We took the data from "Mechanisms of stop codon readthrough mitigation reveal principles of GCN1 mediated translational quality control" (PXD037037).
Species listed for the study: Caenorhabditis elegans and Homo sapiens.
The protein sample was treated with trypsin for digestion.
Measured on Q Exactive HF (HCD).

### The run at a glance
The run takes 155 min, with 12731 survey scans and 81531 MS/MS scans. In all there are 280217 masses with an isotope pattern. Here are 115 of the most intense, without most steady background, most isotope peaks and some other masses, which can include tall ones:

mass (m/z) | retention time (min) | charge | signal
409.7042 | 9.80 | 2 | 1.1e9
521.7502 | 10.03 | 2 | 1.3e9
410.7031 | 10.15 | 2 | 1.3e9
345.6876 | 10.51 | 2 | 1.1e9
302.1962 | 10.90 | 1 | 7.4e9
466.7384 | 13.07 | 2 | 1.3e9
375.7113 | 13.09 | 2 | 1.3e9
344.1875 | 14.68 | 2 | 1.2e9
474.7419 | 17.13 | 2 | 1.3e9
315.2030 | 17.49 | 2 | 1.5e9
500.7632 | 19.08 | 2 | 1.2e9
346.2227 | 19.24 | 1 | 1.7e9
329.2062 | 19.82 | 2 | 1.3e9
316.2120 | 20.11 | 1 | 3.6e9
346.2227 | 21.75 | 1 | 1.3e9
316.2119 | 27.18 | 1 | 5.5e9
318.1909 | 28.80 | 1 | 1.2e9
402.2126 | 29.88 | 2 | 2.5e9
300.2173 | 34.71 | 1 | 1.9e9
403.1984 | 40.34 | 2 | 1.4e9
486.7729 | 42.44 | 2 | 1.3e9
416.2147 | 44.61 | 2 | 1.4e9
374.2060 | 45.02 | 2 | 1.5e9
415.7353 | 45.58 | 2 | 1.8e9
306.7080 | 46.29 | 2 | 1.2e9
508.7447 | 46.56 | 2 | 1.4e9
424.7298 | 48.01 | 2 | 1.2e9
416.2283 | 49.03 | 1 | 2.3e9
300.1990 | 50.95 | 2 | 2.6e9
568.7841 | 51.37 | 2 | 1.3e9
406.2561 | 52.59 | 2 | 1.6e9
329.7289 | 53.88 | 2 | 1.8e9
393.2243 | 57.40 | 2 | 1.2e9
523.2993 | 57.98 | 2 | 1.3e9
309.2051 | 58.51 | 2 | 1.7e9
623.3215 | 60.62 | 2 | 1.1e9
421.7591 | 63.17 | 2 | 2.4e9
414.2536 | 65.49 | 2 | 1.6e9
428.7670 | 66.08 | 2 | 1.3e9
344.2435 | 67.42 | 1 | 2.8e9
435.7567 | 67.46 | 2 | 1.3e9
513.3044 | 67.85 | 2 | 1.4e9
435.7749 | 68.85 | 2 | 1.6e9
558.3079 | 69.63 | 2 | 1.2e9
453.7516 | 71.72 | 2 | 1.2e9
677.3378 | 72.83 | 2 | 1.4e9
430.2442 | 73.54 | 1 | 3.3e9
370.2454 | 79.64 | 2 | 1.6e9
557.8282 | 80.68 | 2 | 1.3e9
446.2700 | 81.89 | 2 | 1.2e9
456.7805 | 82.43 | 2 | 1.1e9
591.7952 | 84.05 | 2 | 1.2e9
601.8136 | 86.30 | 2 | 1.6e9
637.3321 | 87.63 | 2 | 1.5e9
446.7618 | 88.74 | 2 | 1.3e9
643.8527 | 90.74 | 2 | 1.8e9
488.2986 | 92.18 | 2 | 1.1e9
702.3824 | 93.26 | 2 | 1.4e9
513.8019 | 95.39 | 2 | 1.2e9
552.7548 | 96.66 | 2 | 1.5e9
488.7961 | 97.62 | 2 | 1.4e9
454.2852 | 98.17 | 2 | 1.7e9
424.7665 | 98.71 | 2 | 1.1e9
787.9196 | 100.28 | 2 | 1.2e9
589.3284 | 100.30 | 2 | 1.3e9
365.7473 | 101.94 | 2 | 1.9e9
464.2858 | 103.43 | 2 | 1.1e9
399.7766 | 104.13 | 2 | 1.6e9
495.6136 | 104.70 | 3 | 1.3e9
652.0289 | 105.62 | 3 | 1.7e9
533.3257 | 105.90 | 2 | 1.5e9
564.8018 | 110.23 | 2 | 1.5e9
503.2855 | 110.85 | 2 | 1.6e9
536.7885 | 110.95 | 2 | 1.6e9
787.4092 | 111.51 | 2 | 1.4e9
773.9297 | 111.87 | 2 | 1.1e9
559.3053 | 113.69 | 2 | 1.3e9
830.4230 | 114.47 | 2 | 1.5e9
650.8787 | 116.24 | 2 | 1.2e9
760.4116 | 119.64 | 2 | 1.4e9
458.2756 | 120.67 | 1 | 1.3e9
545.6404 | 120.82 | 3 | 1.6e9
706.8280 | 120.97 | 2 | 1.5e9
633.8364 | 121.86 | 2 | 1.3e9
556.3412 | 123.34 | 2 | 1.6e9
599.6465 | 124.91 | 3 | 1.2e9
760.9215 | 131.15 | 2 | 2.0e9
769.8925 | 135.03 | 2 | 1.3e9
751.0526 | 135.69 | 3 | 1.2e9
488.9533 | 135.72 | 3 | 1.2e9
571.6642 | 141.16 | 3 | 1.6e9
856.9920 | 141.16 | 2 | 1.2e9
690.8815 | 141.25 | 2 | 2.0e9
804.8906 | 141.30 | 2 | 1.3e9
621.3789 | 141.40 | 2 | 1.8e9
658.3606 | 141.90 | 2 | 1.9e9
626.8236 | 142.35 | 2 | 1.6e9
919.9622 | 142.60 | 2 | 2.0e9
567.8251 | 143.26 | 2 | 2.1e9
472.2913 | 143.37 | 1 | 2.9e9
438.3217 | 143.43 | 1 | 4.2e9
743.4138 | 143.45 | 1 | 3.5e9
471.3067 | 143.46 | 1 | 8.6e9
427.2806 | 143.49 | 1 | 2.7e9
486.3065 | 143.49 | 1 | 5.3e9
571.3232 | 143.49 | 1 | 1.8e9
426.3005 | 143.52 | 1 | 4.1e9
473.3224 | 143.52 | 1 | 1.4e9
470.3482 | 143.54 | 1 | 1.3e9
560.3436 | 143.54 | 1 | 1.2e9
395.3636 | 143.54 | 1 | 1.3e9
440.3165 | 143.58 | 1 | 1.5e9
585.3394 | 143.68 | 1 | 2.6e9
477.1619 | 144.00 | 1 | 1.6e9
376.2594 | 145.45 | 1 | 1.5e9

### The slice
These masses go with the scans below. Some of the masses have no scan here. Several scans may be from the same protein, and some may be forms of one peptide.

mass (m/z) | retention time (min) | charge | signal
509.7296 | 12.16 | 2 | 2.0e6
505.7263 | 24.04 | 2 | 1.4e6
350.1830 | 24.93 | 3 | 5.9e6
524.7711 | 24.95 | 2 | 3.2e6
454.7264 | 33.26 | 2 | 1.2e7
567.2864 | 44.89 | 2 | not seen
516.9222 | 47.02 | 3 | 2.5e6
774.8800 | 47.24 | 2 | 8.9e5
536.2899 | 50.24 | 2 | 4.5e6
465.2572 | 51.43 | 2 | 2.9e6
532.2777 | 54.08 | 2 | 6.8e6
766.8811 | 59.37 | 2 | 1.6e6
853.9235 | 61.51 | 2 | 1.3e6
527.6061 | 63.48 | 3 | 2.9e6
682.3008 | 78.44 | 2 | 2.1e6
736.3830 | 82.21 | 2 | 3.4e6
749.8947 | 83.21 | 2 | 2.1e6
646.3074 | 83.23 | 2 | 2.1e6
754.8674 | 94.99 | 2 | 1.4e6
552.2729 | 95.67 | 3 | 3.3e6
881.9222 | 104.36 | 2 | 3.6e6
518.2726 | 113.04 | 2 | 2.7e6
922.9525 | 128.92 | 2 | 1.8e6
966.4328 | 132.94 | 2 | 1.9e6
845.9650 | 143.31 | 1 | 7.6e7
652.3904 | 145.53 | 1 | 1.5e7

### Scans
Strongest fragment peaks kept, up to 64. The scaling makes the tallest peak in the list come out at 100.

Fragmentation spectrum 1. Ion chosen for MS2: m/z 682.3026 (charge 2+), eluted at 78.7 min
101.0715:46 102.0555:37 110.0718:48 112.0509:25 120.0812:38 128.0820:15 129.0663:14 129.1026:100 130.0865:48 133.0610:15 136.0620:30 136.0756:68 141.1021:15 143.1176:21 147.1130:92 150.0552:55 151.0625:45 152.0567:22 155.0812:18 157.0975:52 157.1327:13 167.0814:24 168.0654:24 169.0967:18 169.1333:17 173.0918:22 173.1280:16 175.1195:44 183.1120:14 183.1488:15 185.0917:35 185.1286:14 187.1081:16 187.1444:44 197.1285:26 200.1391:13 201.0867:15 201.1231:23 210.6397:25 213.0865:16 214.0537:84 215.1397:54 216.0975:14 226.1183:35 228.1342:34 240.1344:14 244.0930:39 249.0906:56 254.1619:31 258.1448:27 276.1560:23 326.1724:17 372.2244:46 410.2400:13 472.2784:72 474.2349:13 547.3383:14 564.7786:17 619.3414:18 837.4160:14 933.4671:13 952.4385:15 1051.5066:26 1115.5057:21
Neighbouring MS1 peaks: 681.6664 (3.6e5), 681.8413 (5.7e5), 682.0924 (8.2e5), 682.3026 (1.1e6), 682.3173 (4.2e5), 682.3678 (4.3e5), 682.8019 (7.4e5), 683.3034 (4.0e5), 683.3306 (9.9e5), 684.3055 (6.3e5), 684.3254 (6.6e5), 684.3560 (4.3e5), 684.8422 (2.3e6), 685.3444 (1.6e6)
Assigned peaks:
mz,ion
147.1130,y(1)
276.1560,y(2)
472.2784,y(4)
619.3414,y(5)
837.4160,y(7)
952.4385,y(8)
1115.5057,y(9)
249.0906,b(2)
129.1026,y(1)-H2O
130.0865,y(1)-NH3
258.1448,y(2)-H2O
1051.5066,y(9)-CH4SO
185.0917,b(2)-CH4SO
326.1724,int. PVE
102.0555,immonium E
120.0812,immonium F
136.0756,immonium Y
Best hit: TM(+15.99)YDAM(+15.99)FPVEK
How sure: 99%

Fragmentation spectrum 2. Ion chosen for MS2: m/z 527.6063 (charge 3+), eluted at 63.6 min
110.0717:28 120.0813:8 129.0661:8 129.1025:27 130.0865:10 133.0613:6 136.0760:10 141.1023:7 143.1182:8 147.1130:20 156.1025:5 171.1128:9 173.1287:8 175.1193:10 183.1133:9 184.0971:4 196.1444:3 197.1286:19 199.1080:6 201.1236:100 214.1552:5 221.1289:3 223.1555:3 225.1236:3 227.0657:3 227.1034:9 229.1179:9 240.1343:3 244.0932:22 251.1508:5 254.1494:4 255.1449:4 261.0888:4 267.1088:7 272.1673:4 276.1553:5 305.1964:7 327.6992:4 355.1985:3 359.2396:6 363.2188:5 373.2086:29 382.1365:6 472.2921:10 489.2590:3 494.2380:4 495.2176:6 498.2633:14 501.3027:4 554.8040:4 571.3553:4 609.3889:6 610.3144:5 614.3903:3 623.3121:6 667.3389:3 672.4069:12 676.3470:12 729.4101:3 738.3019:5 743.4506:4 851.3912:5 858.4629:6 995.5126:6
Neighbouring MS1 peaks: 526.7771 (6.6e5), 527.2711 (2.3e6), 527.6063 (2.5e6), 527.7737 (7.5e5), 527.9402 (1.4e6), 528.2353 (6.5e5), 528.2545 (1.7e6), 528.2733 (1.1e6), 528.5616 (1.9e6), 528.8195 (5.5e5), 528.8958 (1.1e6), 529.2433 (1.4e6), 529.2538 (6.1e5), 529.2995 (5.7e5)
Assigned peaks:
mz,ion
147.1130,y(1)
276.1553,y(2)
373.2086,y(3)
501.3027,y(4)
251.1508,y(4)^2
614.3903,y(5)
729.4101,y(6)
858.4629,y(7)
995.5126,y(8)
498.2633,y(8)^2
554.8040,y(9)^2
676.3470,y(11)^2
229.1179,b(2)
851.3912,b(7)
129.1025,y(1)-H2O
130.0865,y(1)-NH3
355.1985,y(3)-H2O
489.2590,y(8)-H2O^2
610.3144,y(10)-NH3^2
667.3389,y(11)-H2O^2
201.1236,a(2)
199.1080,int. PE-CO
227.1034,int. PE
244.0932,int. DQ
267.1088,int. HE
382.1365,int. HED
494.2380,int. DQIH
495.2176,int. IHED
110.0717,immonium H
Best hit: DLDQIHEDLKPEK at M+1
How sure: 99%

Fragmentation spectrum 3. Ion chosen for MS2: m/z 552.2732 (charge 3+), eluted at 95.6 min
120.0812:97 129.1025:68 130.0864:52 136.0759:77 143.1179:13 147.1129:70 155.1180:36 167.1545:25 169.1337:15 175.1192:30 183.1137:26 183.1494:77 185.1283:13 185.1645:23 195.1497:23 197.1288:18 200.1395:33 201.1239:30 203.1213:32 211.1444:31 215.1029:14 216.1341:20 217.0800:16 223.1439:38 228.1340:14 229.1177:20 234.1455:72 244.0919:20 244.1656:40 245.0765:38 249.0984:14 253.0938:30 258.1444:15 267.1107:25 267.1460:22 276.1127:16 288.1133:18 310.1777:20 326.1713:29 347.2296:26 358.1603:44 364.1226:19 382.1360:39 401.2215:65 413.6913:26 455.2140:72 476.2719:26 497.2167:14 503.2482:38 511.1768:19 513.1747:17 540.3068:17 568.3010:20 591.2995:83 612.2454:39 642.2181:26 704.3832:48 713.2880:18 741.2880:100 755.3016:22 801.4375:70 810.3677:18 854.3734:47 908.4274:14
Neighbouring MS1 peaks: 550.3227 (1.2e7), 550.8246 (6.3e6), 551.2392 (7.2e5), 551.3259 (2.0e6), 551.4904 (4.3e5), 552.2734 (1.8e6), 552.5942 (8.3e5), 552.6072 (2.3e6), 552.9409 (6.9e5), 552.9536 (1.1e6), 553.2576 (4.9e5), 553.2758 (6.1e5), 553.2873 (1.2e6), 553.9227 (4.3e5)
Assigned peaks:
mz,ion
147.1129,y(1)
234.1455,y(2)
347.2296,y(3)
476.2719,y(4)
591.2995,y(5)
704.3832,y(6)
801.4375,y(7)
401.2215,y(7)^2
497.2167,b(4)
612.2454,b(5)
741.2880,b(6)
854.3734,b(7)
129.1025,y(1)-H2O
130.0864,y(1)-NH3
216.1341,y(2)-H2O
203.1213,a(2)
713.2880,a(6)
326.1713,int. PID
358.1603,int. DEL
364.1226,int. EHD-H2O
382.1360,int. EHD
455.2140,int. DELP
511.1768,int. EHDE
513.1747,int. MEHD
568.3010,int. PIDEI
Best hit: VMEHDELPIDEISK
How sure: 99%

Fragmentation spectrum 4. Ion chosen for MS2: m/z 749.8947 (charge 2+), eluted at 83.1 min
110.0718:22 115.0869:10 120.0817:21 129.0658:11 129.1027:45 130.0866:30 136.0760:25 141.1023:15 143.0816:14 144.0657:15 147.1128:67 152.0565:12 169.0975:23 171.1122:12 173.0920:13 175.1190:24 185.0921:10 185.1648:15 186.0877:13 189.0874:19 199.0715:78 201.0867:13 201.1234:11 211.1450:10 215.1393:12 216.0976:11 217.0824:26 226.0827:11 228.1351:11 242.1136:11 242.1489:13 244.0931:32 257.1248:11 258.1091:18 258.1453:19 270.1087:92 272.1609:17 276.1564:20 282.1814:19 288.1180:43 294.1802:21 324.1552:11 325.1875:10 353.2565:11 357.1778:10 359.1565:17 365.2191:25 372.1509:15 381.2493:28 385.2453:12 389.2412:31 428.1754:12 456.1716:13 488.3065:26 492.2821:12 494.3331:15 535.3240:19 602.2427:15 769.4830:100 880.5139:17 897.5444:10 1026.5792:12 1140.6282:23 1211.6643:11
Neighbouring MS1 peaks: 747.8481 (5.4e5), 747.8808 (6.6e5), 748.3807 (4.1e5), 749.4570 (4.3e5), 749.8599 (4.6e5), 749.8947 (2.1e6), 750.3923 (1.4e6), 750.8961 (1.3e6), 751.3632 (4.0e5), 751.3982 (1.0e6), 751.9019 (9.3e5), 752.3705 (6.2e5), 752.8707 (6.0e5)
Assigned peaks:
mz,ion
147.1128,y(1)
276.1564,y(2)
389.2412,y(3)
488.3065,y(4)
769.4830,y(7)
385.2453,y(7)^2
897.5444,y(8)
1026.5792,y(9)
1140.6282,y(10)
1211.6643,y(11)
217.0824,b(2)
288.1180,b(3)
359.1565,b(4)
602.2427,b(6)
129.1027,y(1)-H2O
130.0866,y(1)-NH3
258.1453,y(2)-H2O
880.5139,y(8)-NH3
199.0715,b(2)-H2O
270.1087,b(3)-H2O
456.1716,b(5)-NH3
189.0874,a(2)
115.0869,int. AA-CO
141.1023,int. PA-CO
143.0816,int. AA
169.0975,int. PA
173.0920,int. TA
186.0877,int. AN
216.0976,int. NE-CO
226.0827,int. NE-H2O
244.0931,int. NE
257.1248,int. AAN
258.1091,int. EQ
282.1814,int. PAL
372.1509,int. NEQ
381.2493,int. PALV
494.3331,int. PALVI
Best hit: DTAANEQPALVIEK
How sure: 99%

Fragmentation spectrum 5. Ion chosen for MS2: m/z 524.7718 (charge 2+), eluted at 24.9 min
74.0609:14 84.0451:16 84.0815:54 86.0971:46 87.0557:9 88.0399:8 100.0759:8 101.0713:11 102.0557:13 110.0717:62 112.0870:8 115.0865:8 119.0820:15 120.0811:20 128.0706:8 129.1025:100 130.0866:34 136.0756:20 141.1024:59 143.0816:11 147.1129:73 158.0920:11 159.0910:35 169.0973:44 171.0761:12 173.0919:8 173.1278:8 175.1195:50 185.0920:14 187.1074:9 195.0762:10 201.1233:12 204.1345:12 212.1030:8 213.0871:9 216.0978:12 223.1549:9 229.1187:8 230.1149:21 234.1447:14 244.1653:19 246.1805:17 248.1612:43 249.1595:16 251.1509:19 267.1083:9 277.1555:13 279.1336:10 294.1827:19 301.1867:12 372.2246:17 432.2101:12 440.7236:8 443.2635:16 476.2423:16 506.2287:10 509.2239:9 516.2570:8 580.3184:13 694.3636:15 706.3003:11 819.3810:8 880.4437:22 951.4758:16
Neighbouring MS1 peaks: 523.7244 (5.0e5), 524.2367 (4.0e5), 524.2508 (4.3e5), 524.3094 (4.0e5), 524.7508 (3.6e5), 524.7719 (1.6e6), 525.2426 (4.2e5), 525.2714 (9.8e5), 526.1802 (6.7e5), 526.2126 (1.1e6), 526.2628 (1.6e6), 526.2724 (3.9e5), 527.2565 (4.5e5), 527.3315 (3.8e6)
Assigned peaks:
mz,ion
147.1129,y(1)
244.1653,y(2)
301.1867,y(3)
372.2246,y(4)
443.2635,y(5)
580.3184,y(6)
694.3636,y(7)
880.4437,y(8)
440.7236,y(8)^2
951.4758,y(9)
476.2423,y(9)^2
169.0973,b(2)
129.1025,y(1)-H2O
130.0866,y(1)-NH3
432.2101,y(8)-NH3^2
141.1024,a(2)
516.2570,precursor-NH3^2
509.2239,int. AWNH
84.0815,immonium K-NH3
87.0557,immonium N
110.0717,immonium H
159.0910,immonium W
Best hit: PAWNHAAGPK
How sure: 99%

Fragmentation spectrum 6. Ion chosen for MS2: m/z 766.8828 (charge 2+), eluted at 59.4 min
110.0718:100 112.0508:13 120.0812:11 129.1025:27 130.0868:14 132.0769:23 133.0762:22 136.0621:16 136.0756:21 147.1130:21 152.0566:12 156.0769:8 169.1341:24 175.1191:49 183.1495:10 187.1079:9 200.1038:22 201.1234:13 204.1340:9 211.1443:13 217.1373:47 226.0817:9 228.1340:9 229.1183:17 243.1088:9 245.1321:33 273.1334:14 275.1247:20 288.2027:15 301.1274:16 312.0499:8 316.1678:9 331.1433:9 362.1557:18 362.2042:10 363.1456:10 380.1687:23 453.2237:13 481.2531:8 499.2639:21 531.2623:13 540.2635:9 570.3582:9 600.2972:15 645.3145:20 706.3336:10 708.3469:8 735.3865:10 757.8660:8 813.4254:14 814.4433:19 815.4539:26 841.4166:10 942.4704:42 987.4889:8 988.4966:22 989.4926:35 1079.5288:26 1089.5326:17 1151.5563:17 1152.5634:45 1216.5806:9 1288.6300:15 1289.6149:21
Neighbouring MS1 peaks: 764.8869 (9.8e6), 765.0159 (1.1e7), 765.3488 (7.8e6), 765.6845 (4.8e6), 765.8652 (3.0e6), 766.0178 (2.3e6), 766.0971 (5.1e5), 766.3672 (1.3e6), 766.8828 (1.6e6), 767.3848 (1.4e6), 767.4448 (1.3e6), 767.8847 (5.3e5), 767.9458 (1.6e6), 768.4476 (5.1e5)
Assigned peaks:
mz,ion
147.1130,y(1)
362.2042,y(3)
499.2639,y(4)
813.4254,y(8)
942.4704,y(9)
1089.5326,y(10)
1288.6300,y(12)
245.1321,b(2)
316.1678,b(3)
129.1025,y(1)-H2O
130.0868,y(1)-NH3
481.2531,y(4)-H2O
600.2972,y(11)-H2O^2
217.1373,a(2)
228.1340,int. GAV
331.1433,int. MAQ
110.0718,immonium H
120.0812,immonium F
Best hit: IMAQFESGAVHTNK
How sure: 99%

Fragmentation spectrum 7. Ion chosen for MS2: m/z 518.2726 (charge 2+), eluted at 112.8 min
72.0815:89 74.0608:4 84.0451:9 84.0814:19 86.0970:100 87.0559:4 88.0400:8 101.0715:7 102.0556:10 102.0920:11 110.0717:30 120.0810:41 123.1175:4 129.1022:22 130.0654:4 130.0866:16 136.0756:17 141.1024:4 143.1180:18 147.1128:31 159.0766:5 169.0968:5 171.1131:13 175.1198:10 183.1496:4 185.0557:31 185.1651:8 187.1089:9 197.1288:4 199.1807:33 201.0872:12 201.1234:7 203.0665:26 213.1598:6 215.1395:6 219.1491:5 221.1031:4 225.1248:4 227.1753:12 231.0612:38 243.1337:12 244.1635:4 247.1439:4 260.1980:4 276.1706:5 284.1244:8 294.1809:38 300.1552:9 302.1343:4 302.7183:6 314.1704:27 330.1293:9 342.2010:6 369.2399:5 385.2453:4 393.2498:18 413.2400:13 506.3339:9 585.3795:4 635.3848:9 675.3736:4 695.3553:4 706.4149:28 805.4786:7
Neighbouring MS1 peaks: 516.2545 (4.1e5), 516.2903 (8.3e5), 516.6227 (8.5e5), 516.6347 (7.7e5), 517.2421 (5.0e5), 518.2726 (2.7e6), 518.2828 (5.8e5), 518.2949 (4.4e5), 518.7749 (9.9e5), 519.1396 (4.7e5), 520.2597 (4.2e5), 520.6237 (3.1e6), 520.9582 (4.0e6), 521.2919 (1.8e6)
Assigned peaks:
mz,ion
147.1128,y(1)
294.1809,y(2)
393.2498,y(3)
506.3339,y(4)
706.4149,y(6)
805.4786,y(7)
231.0612,b(2)
330.1293,b(3)
129.1022,y(1)-H2O
130.0866,y(1)-NH3
276.1706,y(2)-H2O
88.0400,a(1)
203.0665,a(2)
302.1343,a(3)
143.1180,int. VA-CO
171.1131,int. VA
185.1651,int. IV-CO
201.0872,int. AE
213.1598,int. IV
215.1395,int. EI-CO
219.1491,int. VF-CO
225.1248,int. EI-H2O
243.1337,int. EI
247.1439,int. VF
300.1552,int. VAE
314.1704,int. AEI
342.2010,int. EIV
413.2400,int. VAEI
72.0815,immonium V
84.0451,immonium E-H2O
84.0814,immonium K-NH3
86.0970,immonium L/I
102.0556,immonium E
120.0810,immonium F
Best hit: DDVAEIVFK
How sure: 99%

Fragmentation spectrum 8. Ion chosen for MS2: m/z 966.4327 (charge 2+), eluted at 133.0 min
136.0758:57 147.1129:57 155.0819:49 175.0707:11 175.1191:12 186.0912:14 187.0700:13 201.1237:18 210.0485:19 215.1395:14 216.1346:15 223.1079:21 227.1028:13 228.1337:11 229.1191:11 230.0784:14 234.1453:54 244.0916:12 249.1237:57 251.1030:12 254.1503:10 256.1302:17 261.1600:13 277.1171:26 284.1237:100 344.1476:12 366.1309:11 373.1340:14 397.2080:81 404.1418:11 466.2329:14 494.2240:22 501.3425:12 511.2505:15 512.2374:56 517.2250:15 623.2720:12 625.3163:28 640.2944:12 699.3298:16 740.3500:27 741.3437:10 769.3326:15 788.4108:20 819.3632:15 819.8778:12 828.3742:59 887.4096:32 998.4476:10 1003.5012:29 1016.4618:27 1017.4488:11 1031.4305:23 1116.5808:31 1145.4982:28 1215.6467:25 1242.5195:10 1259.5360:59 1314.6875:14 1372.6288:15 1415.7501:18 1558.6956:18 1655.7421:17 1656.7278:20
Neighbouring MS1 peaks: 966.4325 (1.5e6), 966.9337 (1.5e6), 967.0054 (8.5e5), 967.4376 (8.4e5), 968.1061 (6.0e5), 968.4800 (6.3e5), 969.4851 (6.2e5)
Assigned peaks:
mz,ion
147.1129,y(1)
234.1453,y(2)
397.2080,y(3)
512.2374,y(4)
625.3163,y(5)
740.3500,y(6)
887.4096,y(7)
1016.4618,y(8)
1145.4982,y(9)
1259.5360,y(10)
1372.6288,y(11)
1558.6956,y(13)
1655.7421,y(14)
828.3742,y(14)^2
277.1171,b(2)
216.1346,y(2)-H2O
494.2240,y(4)-H2O
998.4476,y(8)-H2O
1242.5195,y(10)-NH3
819.3632,y(14)-H2O^2
819.8778,y(14)-NH3^2
249.1237,a(2)
155.0819,int. PG
187.0700,int. GE
201.1237,int. DI-CO
223.1079,int. YS-CO
227.1028,int. EP
228.1337,int. LN
229.1191,int. DI
244.0916,int. NE
251.1030,int. YS
284.1237,int. EPG
344.1476,int. DID
366.1309,int. DYS
373.1340,int. NEE
511.2505,int. PGELN
640.2944,int. PGELNE
136.0758,immonium Y
Best hit: FEPGELNEEFDIDYSK
How sure: 99%

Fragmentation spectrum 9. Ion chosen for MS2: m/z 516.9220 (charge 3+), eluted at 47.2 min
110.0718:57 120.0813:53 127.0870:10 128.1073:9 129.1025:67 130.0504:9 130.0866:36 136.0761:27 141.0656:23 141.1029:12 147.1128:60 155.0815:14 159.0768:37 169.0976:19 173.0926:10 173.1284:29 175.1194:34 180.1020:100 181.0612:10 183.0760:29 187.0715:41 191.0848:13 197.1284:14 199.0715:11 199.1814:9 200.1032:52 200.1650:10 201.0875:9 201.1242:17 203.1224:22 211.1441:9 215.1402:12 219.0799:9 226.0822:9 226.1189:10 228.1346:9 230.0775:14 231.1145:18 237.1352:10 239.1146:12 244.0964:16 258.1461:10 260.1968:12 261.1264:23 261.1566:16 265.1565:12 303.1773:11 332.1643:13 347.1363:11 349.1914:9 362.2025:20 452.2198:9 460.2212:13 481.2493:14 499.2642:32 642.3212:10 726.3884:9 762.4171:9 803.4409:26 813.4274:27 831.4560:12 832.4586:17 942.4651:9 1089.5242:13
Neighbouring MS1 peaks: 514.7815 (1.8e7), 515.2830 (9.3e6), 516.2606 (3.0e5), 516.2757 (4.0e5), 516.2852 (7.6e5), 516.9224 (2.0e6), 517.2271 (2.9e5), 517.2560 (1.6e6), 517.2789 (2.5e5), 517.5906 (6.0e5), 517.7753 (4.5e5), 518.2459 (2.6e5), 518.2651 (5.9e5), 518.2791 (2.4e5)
Against scan 6, this peptide measures about 15.99 Da heavier. Shared peaks include that scan's y(1), y(3), y(4), y(8), y(9) and y(10). Shifted by that mass: scan 6's b(2) to 261.1264, b(3) to 332.1643.
Assigned peaks:
mz,ion
147.1128,y(1)
261.1566,y(2)
362.2025,y(3)
499.2642,y(4)
726.3884,y(7)
813.4274,y(8)
942.4651,y(9)
1089.5242,y(10)
261.1264,b(2)
332.1643,b(3)
460.2212,b(4)
129.1025,y(1)-H2O
130.0866,y(1)-NH3
173.0926,y(3)-NH3^2
481.2493,y(4)-H2O
197.1284,b(2)-CH4SO
228.1346,int. GAV
347.1363,int. M(+15.99)AQ
110.0718,immonium H
120.0813,immonium F
Best hit: IM(+15.99)AQFESGAVHTNK
How sure: 99%

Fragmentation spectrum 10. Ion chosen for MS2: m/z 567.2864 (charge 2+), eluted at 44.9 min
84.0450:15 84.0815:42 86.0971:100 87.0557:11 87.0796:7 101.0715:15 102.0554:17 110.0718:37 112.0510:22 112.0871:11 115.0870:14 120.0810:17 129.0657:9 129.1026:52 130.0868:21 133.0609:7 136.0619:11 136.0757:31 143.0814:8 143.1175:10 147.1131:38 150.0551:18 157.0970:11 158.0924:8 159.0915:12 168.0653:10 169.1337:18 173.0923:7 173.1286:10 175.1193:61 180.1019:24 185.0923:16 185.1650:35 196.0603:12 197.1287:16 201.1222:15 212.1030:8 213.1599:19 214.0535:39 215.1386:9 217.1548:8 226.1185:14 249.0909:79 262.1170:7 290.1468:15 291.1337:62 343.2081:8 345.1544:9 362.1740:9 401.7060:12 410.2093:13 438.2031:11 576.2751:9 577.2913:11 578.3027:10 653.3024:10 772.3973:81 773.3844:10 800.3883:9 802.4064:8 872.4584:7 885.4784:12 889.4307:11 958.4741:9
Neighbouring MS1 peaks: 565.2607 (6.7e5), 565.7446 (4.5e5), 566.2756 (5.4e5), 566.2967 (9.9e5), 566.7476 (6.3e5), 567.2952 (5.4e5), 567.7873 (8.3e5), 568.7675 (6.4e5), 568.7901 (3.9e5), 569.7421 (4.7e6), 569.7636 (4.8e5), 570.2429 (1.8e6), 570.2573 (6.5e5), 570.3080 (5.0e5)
Assigned peaks:
mz,ion
175.1193,y(1)
576.2751,y(5)
772.3973,y(7)
885.4784,y(8)
249.0909,b(2)
362.1740,b(3)
158.0924,y(1)-NH3
185.0923,b(2)-CH4SO
84.0450,immonium E-H2O
86.0971,immonium L/I
87.0557,immonium N
102.0554,immonium E
112.0871,immonium R-NH3
Best hit: TM(+15.99)IPVSENAR
How sure: 90%

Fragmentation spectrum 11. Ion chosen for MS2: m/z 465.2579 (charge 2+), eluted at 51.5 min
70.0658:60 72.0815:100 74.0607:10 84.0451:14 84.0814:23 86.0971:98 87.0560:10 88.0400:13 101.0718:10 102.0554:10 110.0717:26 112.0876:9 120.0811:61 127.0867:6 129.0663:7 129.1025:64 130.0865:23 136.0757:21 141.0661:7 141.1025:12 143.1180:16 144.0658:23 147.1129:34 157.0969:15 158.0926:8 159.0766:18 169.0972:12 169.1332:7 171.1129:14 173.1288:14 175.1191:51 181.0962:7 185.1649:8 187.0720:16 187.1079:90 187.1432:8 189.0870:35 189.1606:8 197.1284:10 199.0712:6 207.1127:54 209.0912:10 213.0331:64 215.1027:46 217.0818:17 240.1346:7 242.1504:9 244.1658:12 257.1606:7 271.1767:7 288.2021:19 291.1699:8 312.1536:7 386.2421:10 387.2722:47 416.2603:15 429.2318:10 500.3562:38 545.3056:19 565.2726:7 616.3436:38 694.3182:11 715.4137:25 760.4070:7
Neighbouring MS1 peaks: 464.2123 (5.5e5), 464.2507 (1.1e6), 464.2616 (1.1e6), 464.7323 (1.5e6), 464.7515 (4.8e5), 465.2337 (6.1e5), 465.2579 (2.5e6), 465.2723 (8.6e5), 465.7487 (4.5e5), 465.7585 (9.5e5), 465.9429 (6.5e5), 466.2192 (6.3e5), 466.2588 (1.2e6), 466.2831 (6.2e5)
Assigned peaks:
mz,ion
175.1191,y(1)
416.2603,y(4)
545.3056,y(5)
616.3436,y(6)
715.4137,y(7)
215.1027,b(2)
158.0926,y(1)-NH3
257.1606,y(2)-NH3
88.0400,a(1)
187.1079,a(2)
242.1504,int. AAV
72.0815,immonium V
84.0451,immonium E-H2O
102.0554,immonium E
112.0876,immonium R-NH3
Best hit: DVVAEAAVR
How sure: 99%

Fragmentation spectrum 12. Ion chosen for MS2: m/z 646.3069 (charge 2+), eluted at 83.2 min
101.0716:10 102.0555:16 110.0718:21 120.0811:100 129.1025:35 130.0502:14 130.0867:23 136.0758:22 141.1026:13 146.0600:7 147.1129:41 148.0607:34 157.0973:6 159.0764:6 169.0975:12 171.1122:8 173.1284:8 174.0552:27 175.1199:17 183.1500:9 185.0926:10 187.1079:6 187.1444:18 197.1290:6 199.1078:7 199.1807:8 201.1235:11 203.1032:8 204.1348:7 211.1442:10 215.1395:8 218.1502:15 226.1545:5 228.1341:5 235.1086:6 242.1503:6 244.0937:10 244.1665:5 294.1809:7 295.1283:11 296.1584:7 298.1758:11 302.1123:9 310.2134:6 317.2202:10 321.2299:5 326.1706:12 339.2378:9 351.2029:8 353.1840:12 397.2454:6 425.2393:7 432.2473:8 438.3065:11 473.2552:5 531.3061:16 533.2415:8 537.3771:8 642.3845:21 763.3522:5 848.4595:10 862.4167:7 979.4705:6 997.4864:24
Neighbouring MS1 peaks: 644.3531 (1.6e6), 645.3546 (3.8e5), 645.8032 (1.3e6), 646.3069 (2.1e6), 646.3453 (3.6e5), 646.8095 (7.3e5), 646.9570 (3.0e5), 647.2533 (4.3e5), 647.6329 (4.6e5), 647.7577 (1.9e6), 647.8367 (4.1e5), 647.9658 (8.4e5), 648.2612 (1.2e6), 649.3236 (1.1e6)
Assigned peaks:
mz,ion
148.0607,y(1)
295.1283,y(2)
226.1545,b(2)
339.2378,b(3)
438.3065,b(4)
537.3771,b(5)
997.4864,b(9)
130.0502,y(1)-H2O
321.2299,b(3)-H2O
979.4705,b(9)-H2O
310.2134,int. PIV
102.0555,immonium E
120.0811,immonium F
Best hit: KPIVVDDDDFE
How sure: 99%

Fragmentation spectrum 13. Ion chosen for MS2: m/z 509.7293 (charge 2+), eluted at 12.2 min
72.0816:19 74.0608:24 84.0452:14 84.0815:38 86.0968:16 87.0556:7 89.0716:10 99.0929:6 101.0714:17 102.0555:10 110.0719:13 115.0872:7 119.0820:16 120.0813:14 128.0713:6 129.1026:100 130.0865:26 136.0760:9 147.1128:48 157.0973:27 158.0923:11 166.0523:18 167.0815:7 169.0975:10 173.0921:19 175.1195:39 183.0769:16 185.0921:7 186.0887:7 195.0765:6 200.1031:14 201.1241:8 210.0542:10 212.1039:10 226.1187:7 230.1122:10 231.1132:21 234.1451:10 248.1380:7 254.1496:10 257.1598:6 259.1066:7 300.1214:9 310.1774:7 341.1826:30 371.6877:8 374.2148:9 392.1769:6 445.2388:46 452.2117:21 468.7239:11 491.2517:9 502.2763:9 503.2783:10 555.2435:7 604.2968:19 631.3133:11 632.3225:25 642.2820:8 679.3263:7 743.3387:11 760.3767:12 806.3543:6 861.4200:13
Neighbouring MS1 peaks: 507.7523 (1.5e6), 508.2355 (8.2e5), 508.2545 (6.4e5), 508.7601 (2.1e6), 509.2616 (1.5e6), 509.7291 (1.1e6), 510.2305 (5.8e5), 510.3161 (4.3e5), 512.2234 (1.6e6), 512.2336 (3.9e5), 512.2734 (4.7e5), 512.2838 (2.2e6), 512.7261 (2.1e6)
Assigned peaks:
mz,ion
147.1128,y(1)
234.1451,y(2)
604.2968,y(6)
806.3543,y(8)
452.2117,y(9)^2
212.1039,b(3)
129.1026,y(1)-H2O
130.0865,y(1)-NH3
87.0556,a(2)
84.0815,immonium K-NH3
Best hit: GGPSDPSDASK at M+1
How sure: 99%

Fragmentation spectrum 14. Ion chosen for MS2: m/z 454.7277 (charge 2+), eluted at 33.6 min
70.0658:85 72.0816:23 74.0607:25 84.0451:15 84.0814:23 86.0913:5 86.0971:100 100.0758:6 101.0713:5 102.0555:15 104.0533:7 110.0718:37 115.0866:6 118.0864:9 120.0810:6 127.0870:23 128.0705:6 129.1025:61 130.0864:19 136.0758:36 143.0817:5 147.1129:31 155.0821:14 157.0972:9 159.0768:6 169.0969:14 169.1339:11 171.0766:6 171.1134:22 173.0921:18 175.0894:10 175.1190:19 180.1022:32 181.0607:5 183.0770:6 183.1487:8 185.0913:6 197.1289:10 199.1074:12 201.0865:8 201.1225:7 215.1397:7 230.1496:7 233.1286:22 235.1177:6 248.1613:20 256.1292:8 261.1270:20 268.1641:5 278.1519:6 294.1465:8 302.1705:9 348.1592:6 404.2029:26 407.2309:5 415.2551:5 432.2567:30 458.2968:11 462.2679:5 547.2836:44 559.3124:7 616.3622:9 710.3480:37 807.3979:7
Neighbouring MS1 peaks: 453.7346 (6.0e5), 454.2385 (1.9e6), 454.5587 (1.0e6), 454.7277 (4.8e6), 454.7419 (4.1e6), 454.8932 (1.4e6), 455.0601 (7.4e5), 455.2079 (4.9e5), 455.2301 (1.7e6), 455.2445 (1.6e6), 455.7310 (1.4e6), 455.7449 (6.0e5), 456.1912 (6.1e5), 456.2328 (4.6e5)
Assigned peaks:
mz,ion
175.1190,y(1)
432.2567,y(4)
547.2836,y(5)
710.3480,y(6)
807.3979,y(7)
404.2029,y(7)^2
199.1074,b(2)
74.0607,a(1)
171.1134,a(2)
70.0658,immonium P
72.0816,immonium V
136.0758,immonium Y
Best hit: TPYDSVAR
How sure: 98%

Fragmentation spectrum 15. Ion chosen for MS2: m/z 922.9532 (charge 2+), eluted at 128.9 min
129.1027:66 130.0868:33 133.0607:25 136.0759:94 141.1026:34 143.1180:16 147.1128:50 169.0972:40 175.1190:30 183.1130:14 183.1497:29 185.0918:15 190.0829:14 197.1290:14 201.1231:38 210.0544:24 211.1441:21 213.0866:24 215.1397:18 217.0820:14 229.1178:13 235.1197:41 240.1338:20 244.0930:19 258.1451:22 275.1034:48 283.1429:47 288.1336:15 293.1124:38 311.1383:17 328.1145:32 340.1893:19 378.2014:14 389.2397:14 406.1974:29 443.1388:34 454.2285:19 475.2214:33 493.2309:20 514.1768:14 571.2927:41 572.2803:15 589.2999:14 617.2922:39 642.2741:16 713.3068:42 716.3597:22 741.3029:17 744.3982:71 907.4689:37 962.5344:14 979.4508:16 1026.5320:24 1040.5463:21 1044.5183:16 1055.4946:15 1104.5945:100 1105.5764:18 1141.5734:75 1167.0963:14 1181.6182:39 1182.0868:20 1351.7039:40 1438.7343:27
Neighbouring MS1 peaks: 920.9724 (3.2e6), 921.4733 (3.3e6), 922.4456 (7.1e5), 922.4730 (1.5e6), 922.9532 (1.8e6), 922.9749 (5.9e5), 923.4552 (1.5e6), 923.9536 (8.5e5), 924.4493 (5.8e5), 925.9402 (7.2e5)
Assigned peaks:
mz,ion
147.1128,y(1)
389.2397,y(3)
1104.5945,y(9)
169.0972,b(2)
514.1768,b(5)
741.3029,b(8)
129.1027,y(1)-H2O
130.0868,y(1)-NH3
258.1451,y(2)-H2O
141.1026,a(2)
713.3068,a(8)
328.1145,int. PDD
340.1893,int. PIE
443.1388,int. PDDD
454.2285,int. PIEN
617.2922,int. PIENY
716.3597,int. PIENYV
136.0759,immonium Y
Best hit: APDDDGGIPIENYVIEK
How sure: 90%

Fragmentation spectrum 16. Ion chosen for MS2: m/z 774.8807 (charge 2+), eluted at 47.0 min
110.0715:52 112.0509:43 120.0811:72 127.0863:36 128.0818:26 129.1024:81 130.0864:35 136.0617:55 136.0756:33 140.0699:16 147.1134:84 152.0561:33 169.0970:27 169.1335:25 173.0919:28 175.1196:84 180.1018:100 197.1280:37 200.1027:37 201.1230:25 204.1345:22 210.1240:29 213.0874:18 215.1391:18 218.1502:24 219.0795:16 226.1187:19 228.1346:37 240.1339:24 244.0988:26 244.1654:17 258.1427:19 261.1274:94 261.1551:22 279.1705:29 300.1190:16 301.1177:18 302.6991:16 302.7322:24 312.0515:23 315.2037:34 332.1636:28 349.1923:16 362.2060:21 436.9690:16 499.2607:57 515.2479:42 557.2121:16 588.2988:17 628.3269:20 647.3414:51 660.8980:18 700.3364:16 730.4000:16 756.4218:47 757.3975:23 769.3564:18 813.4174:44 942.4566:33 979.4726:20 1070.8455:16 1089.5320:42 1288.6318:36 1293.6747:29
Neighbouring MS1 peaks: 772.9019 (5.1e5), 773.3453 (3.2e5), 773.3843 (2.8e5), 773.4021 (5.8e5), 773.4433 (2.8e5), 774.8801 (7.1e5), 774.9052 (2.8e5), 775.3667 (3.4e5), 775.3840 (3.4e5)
Same neutral mass as scan 9, at another charge and at about the same time. Recurring here: that scan's b(3), y(1), y(2), y(3), y(4), y(8), y(9) and y(10).
Assigned peaks:
mz,ion
147.1134,y(1)
261.1551,y(2)
362.2060,y(3)
499.2607,y(4)
813.4174,y(8)
942.4566,y(9)
1089.5320,y(10)
1288.6318,y(12)
261.1274,b(2)
332.1636,b(3)
129.1024,y(1)-H2O
130.0864,y(1)-NH3
197.1280,b(2)-CH4SO
228.1346,int. GAV
110.0715,immonium H
120.0811,immonium F
Best hit: IM(+15.99)AQFESGAVHTNK
How sure: 99%

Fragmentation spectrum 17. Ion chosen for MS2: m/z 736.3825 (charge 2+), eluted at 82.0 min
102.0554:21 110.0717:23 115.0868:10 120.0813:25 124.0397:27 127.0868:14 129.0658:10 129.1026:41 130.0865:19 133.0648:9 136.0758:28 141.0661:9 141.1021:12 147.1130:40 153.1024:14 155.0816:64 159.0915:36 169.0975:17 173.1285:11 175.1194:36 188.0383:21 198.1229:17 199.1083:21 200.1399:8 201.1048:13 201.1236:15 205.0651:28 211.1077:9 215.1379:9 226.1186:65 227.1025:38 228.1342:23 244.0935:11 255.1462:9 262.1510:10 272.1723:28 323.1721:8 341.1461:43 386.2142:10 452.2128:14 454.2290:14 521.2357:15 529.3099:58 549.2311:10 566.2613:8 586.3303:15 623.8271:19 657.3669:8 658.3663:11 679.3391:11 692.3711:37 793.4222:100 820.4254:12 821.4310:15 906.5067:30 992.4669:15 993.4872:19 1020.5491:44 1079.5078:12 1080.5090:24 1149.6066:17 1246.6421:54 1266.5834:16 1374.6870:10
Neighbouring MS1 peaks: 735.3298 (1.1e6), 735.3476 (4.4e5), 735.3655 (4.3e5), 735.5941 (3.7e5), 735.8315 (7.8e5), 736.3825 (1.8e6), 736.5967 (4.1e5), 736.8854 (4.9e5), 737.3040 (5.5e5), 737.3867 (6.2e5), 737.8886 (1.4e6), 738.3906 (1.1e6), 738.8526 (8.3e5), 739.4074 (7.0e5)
Assigned peaks:
mz,ion
175.1194,y(1)
262.1510,y(2)
529.3099,y(5)
692.3711,y(6)
793.4222,y(7)
906.5067,y(8)
1020.5491,y(9)
1246.6421,y(11)
623.8271,y(11)^2
155.0816,b(2)
226.1186,b(3)
323.1721,b(4)
452.2128,b(5)
566.2613,b(6)
679.3391,b(7)
549.2311,b(6)-NH3
127.0868,a(2)
198.1229,a(3)
129.0658,int. GA
141.1021,int. AP-CO
169.0975,int. AP
199.1083,int. PE-CO
200.1399,int. NI-CO
215.1379,int. IT
227.1025,int. PE
228.1342,int. NI
244.0935,int. EN
341.1461,int. PEN
454.2290,int. PENI
102.0554,immonium E
136.0758,immonium Y
Best hit: PGAPENITYPAVSR
How sure: 99%

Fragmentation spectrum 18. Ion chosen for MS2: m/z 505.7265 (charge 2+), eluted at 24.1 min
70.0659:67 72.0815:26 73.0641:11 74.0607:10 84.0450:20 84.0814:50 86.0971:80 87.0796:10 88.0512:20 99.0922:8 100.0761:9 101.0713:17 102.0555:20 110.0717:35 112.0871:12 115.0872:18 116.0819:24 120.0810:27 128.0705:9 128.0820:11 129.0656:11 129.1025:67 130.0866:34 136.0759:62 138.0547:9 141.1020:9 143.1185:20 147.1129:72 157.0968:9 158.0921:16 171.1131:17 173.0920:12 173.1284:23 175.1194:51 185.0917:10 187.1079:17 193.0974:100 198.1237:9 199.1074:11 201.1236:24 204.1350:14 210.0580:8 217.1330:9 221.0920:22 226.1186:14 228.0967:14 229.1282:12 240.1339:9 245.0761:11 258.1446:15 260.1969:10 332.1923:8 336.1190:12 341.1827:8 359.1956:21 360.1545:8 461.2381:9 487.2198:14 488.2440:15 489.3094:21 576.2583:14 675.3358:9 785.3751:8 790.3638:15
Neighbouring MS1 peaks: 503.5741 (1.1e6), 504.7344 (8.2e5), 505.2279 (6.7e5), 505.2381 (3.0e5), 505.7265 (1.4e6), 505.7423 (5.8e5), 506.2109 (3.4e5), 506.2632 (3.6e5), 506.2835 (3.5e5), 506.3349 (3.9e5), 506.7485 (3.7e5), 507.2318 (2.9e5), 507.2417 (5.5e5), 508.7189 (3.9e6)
Assigned peaks:
mz,ion
147.1129,y(1)
204.1350,y(2)
332.1923,y(3)
461.2381,y(4)
576.2583,y(5)
675.3358,y(6)
790.3638,y(7)
221.0920,b(2)
336.1190,b(3)
129.1025,y(1)-H2O
130.0866,y(1)-NH3
187.1079,y(2)-NH3
193.0974,a(2)
72.0815,immonium V
84.0450,immonium E-H2O
84.0814,immonium K-NH3
101.0713,immonium Q
102.0555,immonium E
136.0759,immonium Y
Best hit: GYDVDEQGK
How sure: 98%

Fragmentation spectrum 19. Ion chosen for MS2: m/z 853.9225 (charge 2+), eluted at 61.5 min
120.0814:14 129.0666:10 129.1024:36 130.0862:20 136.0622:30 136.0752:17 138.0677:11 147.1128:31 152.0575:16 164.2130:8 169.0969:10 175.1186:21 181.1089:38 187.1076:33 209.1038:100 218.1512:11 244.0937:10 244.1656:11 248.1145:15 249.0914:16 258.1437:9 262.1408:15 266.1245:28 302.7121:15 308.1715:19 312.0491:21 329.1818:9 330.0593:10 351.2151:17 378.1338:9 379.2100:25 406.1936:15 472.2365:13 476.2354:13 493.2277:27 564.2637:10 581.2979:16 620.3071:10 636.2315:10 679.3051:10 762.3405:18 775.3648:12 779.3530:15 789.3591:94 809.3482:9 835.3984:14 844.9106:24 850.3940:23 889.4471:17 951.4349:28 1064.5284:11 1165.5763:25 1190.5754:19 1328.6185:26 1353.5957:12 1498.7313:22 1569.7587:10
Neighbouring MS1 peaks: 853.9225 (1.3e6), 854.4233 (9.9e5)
Assigned peaks:
mz,ion
147.1128,y(1)
262.1408,y(2)
406.1936,y(4)
493.2277,y(5)
564.2637,y(6)
779.3530,y(8)
850.3940,y(9)
951.4349,y(10)
1064.5284,y(11)
1165.5763,y(12)
1328.6185,y(13)
1498.7313,y(15)
1569.7587,y(16)
209.1038,b(2)
266.1245,b(3)
379.2100,b(4)
129.1024,y(1)-H2O
130.0862,y(1)-NH3
762.3405,y(8)-NH3
248.1145,b(3)-H2O
181.1089,a(2)
351.2151,a(4)
844.9106,precursor-H2O^2
129.0666,int. AG
136.0752,immonium Y
Best hit: HAGLYTLTATNASGSDK
How sure: 99%

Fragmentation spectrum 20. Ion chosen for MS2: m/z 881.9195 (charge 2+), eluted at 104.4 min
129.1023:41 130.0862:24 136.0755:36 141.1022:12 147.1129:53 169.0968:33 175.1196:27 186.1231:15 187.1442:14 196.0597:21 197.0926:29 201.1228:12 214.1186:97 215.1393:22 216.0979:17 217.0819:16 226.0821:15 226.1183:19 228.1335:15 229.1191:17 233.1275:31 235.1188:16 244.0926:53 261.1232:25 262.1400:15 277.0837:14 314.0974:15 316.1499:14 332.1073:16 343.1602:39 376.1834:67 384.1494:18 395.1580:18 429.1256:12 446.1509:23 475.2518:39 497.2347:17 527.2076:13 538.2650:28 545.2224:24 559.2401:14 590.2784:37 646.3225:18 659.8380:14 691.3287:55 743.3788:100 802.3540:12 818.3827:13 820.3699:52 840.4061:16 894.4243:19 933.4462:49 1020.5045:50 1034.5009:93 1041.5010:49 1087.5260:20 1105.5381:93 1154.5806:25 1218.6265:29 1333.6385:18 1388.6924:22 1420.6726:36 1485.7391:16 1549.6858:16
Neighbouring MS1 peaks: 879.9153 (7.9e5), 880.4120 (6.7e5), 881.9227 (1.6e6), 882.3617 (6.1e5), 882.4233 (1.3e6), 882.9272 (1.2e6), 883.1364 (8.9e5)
Assigned peaks:
mz,ion
147.1129,y(1)
262.1400,y(2)
376.1834,y(3)
475.2518,y(4)
590.2784,y(5)
691.3287,y(6)
820.3699,y(7)
933.4462,y(8)
1034.5009,y(9)
1105.5381,y(10)
1218.6265,y(11)
1333.6385,y(12)
1420.6726,y(13)
214.1186,b(2)
343.1602,b(3)
545.2224,b(5)
129.1023,y(1)-H2O
130.0862,y(1)-NH3
802.3540,y(7)-H2O
1087.5260,y(10)-H2O
197.0926,b(2)-NH3
527.2076,b(5)-H2O
186.1231,a(2)
187.1442,int. TL-CO
201.1228,int. DL-CO
215.1393,int. TL
216.0979,int. NE-CO
217.0819,int. ES
226.0821,int. NE-H2O
229.1191,int. DL
244.0926,int. NE
314.0974,int. ESD-H2O
316.1499,int. SDL
332.1073,int. ESD
446.1509,int. NESD
Best hit: VNESDLATLETDVNDK
How sure: 99%

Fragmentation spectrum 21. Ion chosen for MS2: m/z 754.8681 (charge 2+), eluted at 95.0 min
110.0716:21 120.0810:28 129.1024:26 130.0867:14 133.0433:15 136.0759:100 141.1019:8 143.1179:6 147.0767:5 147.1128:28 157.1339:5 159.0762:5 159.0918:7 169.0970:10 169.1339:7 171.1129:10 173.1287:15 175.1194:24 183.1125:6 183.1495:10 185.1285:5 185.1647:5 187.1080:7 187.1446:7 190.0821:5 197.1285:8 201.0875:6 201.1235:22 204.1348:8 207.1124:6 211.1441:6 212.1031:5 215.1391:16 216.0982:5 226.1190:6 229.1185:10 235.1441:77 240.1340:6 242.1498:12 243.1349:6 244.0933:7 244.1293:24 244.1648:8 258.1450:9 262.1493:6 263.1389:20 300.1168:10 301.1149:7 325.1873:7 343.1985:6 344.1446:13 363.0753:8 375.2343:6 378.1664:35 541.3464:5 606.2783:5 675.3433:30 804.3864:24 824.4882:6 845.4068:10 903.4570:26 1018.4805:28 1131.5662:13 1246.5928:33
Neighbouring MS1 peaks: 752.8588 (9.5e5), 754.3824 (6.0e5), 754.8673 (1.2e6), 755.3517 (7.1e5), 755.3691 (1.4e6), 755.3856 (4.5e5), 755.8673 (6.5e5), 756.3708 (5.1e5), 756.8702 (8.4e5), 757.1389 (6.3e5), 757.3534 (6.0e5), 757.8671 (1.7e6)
Assigned peaks:
mz,ion
175.1194,y(1)
262.1493,y(2)
375.2343,y(3)
675.3433,y(6)
804.3864,y(7)
903.4570,y(8)
1018.4805,y(9)
1131.5662,y(10)
1246.5928,y(11)
263.1389,b(2)
378.1664,b(3)
606.2783,b(5)
235.1441,a(2)
173.1287,int. IS-CO
183.1125,int. IS-H2O
201.1235,int. IS
215.1391,int. EI-CO
216.0982,int. NE-CO
229.1185,int. DL
243.1349,int. EI
244.0933,int. NE
301.1149,int. EGN
344.1446,int. DLD
136.0759,immonium Y
Best hit: YVDLDVEGNEISR
How sure: 99%

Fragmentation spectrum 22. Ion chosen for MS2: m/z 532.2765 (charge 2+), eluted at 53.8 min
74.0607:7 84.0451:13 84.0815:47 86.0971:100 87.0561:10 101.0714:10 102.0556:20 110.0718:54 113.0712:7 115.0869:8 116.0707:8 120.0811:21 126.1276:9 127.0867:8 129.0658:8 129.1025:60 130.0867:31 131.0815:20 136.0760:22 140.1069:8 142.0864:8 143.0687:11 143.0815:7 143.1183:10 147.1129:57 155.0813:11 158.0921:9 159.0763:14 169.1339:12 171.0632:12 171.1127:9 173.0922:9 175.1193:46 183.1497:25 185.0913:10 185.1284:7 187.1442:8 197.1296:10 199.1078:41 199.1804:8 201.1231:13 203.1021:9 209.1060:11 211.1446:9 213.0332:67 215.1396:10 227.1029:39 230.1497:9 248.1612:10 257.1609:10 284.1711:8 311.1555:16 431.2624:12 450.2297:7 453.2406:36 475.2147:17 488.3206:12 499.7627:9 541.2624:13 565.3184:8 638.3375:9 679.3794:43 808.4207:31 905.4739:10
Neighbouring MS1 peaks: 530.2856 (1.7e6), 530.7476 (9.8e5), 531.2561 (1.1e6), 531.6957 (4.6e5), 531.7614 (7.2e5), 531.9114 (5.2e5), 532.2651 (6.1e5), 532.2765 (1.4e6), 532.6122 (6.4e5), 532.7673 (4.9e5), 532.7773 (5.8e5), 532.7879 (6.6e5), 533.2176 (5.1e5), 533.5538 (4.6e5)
Assigned peaks:
mz,ion
147.1129,y(1)
431.2624,y(5)
679.3794,y(7)
808.4207,y(8)
905.4739,y(9)
453.2406,y(9)^2
159.0763,b(2)
129.1025,y(1)-H2O
130.0867,y(1)-NH3
131.0815,a(2)
74.0607,immonium T
84.0451,immonium E-H2O
84.0815,immonium K-NH3
86.0971,immonium L/I
102.0556,immonium E
120.0811,immonium F
Best hit: ASPEFTGGGIK
How sure: 90%

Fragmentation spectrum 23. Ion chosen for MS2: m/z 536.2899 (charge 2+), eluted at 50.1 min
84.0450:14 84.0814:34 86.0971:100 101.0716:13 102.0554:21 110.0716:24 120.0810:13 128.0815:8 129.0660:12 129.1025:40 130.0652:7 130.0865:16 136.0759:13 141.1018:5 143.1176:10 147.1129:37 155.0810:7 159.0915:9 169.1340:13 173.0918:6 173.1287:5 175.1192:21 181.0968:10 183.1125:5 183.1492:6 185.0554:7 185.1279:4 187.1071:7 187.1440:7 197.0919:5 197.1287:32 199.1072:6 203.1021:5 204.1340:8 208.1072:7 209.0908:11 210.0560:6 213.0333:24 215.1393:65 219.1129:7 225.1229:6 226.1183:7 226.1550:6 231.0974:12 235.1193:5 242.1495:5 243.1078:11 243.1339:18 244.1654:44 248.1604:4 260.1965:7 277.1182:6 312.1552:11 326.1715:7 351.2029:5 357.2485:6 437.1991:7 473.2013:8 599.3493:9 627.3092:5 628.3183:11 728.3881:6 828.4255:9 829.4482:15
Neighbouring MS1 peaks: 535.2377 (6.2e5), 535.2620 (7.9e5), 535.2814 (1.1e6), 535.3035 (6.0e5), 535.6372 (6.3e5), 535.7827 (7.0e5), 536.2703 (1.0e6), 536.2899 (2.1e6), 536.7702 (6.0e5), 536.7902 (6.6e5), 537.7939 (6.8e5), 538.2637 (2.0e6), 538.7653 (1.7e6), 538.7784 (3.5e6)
Assigned peaks:
mz,ion
147.1129,y(1)
244.1654,y(2)
357.2485,y(3)
599.3493,y(5)
728.3881,y(6)
829.4482,y(7)
243.1339,b(2)
129.1025,y(1)-H2O
130.0865,y(1)-NH3
226.1550,y(2)-H2O
225.1229,b(2)-H2O
326.1715,b(3)-H2O
102.0554,a(1)
215.1393,a(2)
203.1021,int. TE-CO
231.0974,int. TE
242.1495,int. QL
243.1078,int. NQ
473.2013,int. TENQ
84.0450,immonium E-H2O
84.0814,immonium K-NH3
86.0971,immonium L/I
101.0716,immonium Q
Best hit: EITENQLPK
How sure: 95%

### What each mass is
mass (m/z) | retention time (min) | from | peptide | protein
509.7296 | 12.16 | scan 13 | GGPSDPSDASK at M+1 | unc-22
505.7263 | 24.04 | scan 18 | GYDVDEQGK | unc-22
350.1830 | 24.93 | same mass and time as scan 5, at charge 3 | PAWNHAAGPK | mpc-2
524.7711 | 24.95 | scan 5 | PAWNHAAGPK | mpc-2
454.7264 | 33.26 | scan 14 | TPYDSVAR | F23B12.7
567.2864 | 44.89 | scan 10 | TM(+15.99)IPVSENAR | mix-1
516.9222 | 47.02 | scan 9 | IM(+15.99)AQFESGAVHTNK | F23B12.7
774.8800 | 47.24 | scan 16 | IM(+15.99)AQFESGAVHTNK | F23B12.7
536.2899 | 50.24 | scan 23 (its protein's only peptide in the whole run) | EITENQLPK | Uncharacterized protein (Q2V4S9) (rests on one peptide)
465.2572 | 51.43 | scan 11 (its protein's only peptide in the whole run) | DVVAEAAVR | T19C3.4 (rests on one peptide)
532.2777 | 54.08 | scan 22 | ASPEFTGGGIK | unc-22
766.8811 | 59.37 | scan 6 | IMAQFESGAVHTNK | F23B12.7
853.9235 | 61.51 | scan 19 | HAGLYTLTATNASGSDK | unc-22
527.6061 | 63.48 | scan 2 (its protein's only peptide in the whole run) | DLDQIHEDLKPEK at M+1 | znf-593 (rests on one peptide)
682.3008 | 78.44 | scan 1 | TM(+15.99)YDAM(+15.99)FPVEK | kin-2
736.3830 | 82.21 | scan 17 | PGAPENITYPAVSR | unc-22
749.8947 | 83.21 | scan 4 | DTAANEQPALVIEK | pptr-1
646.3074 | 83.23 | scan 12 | KPIVVDDDDFE | mix-1
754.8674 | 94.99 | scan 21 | YVDLDVEGNEISR | F23B12.7
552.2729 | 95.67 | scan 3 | VMEHDELPIDEISK | mex-5
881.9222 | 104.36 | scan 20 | VNESDLATLETDVNDK | unc-22
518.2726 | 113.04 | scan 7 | DDVAEIVFK | unc-22
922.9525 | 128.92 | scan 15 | APDDDGGIPIENYVIEK | unc-22
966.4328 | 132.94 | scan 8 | FEPGELNEEFDIDYSK | F23B12.7
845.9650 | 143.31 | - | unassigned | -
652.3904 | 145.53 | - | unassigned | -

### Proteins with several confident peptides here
- Scans 6, 8, 9, 14, 16 and 21: 4 peptides of Uncharacterized protein F23B12.7 (F23B12.7, Q19753). These scans cover residues 42-55, 566-578, 629-636 and 786-801 of its 953 residues.
- Scans 7, 13, 15, 17, 18, 19, 20 and 22: 8 peptides of Twitchin (unc-22, Q23551). These scans cover residues 1325-1340, 1554-1562, 1793-1803, 2453-2469, 2951-2961, 3090-3106, 4536-4549 and 6214-6222 of its 7158 residues.
- Scans 10 and 12: 2 peptides of Mitotic chromosome and X-chromosome-associated protein mix-1 (mix-1, Q09591). These scans cover residues 581-590 and 1234-1244 of its 1244 residues.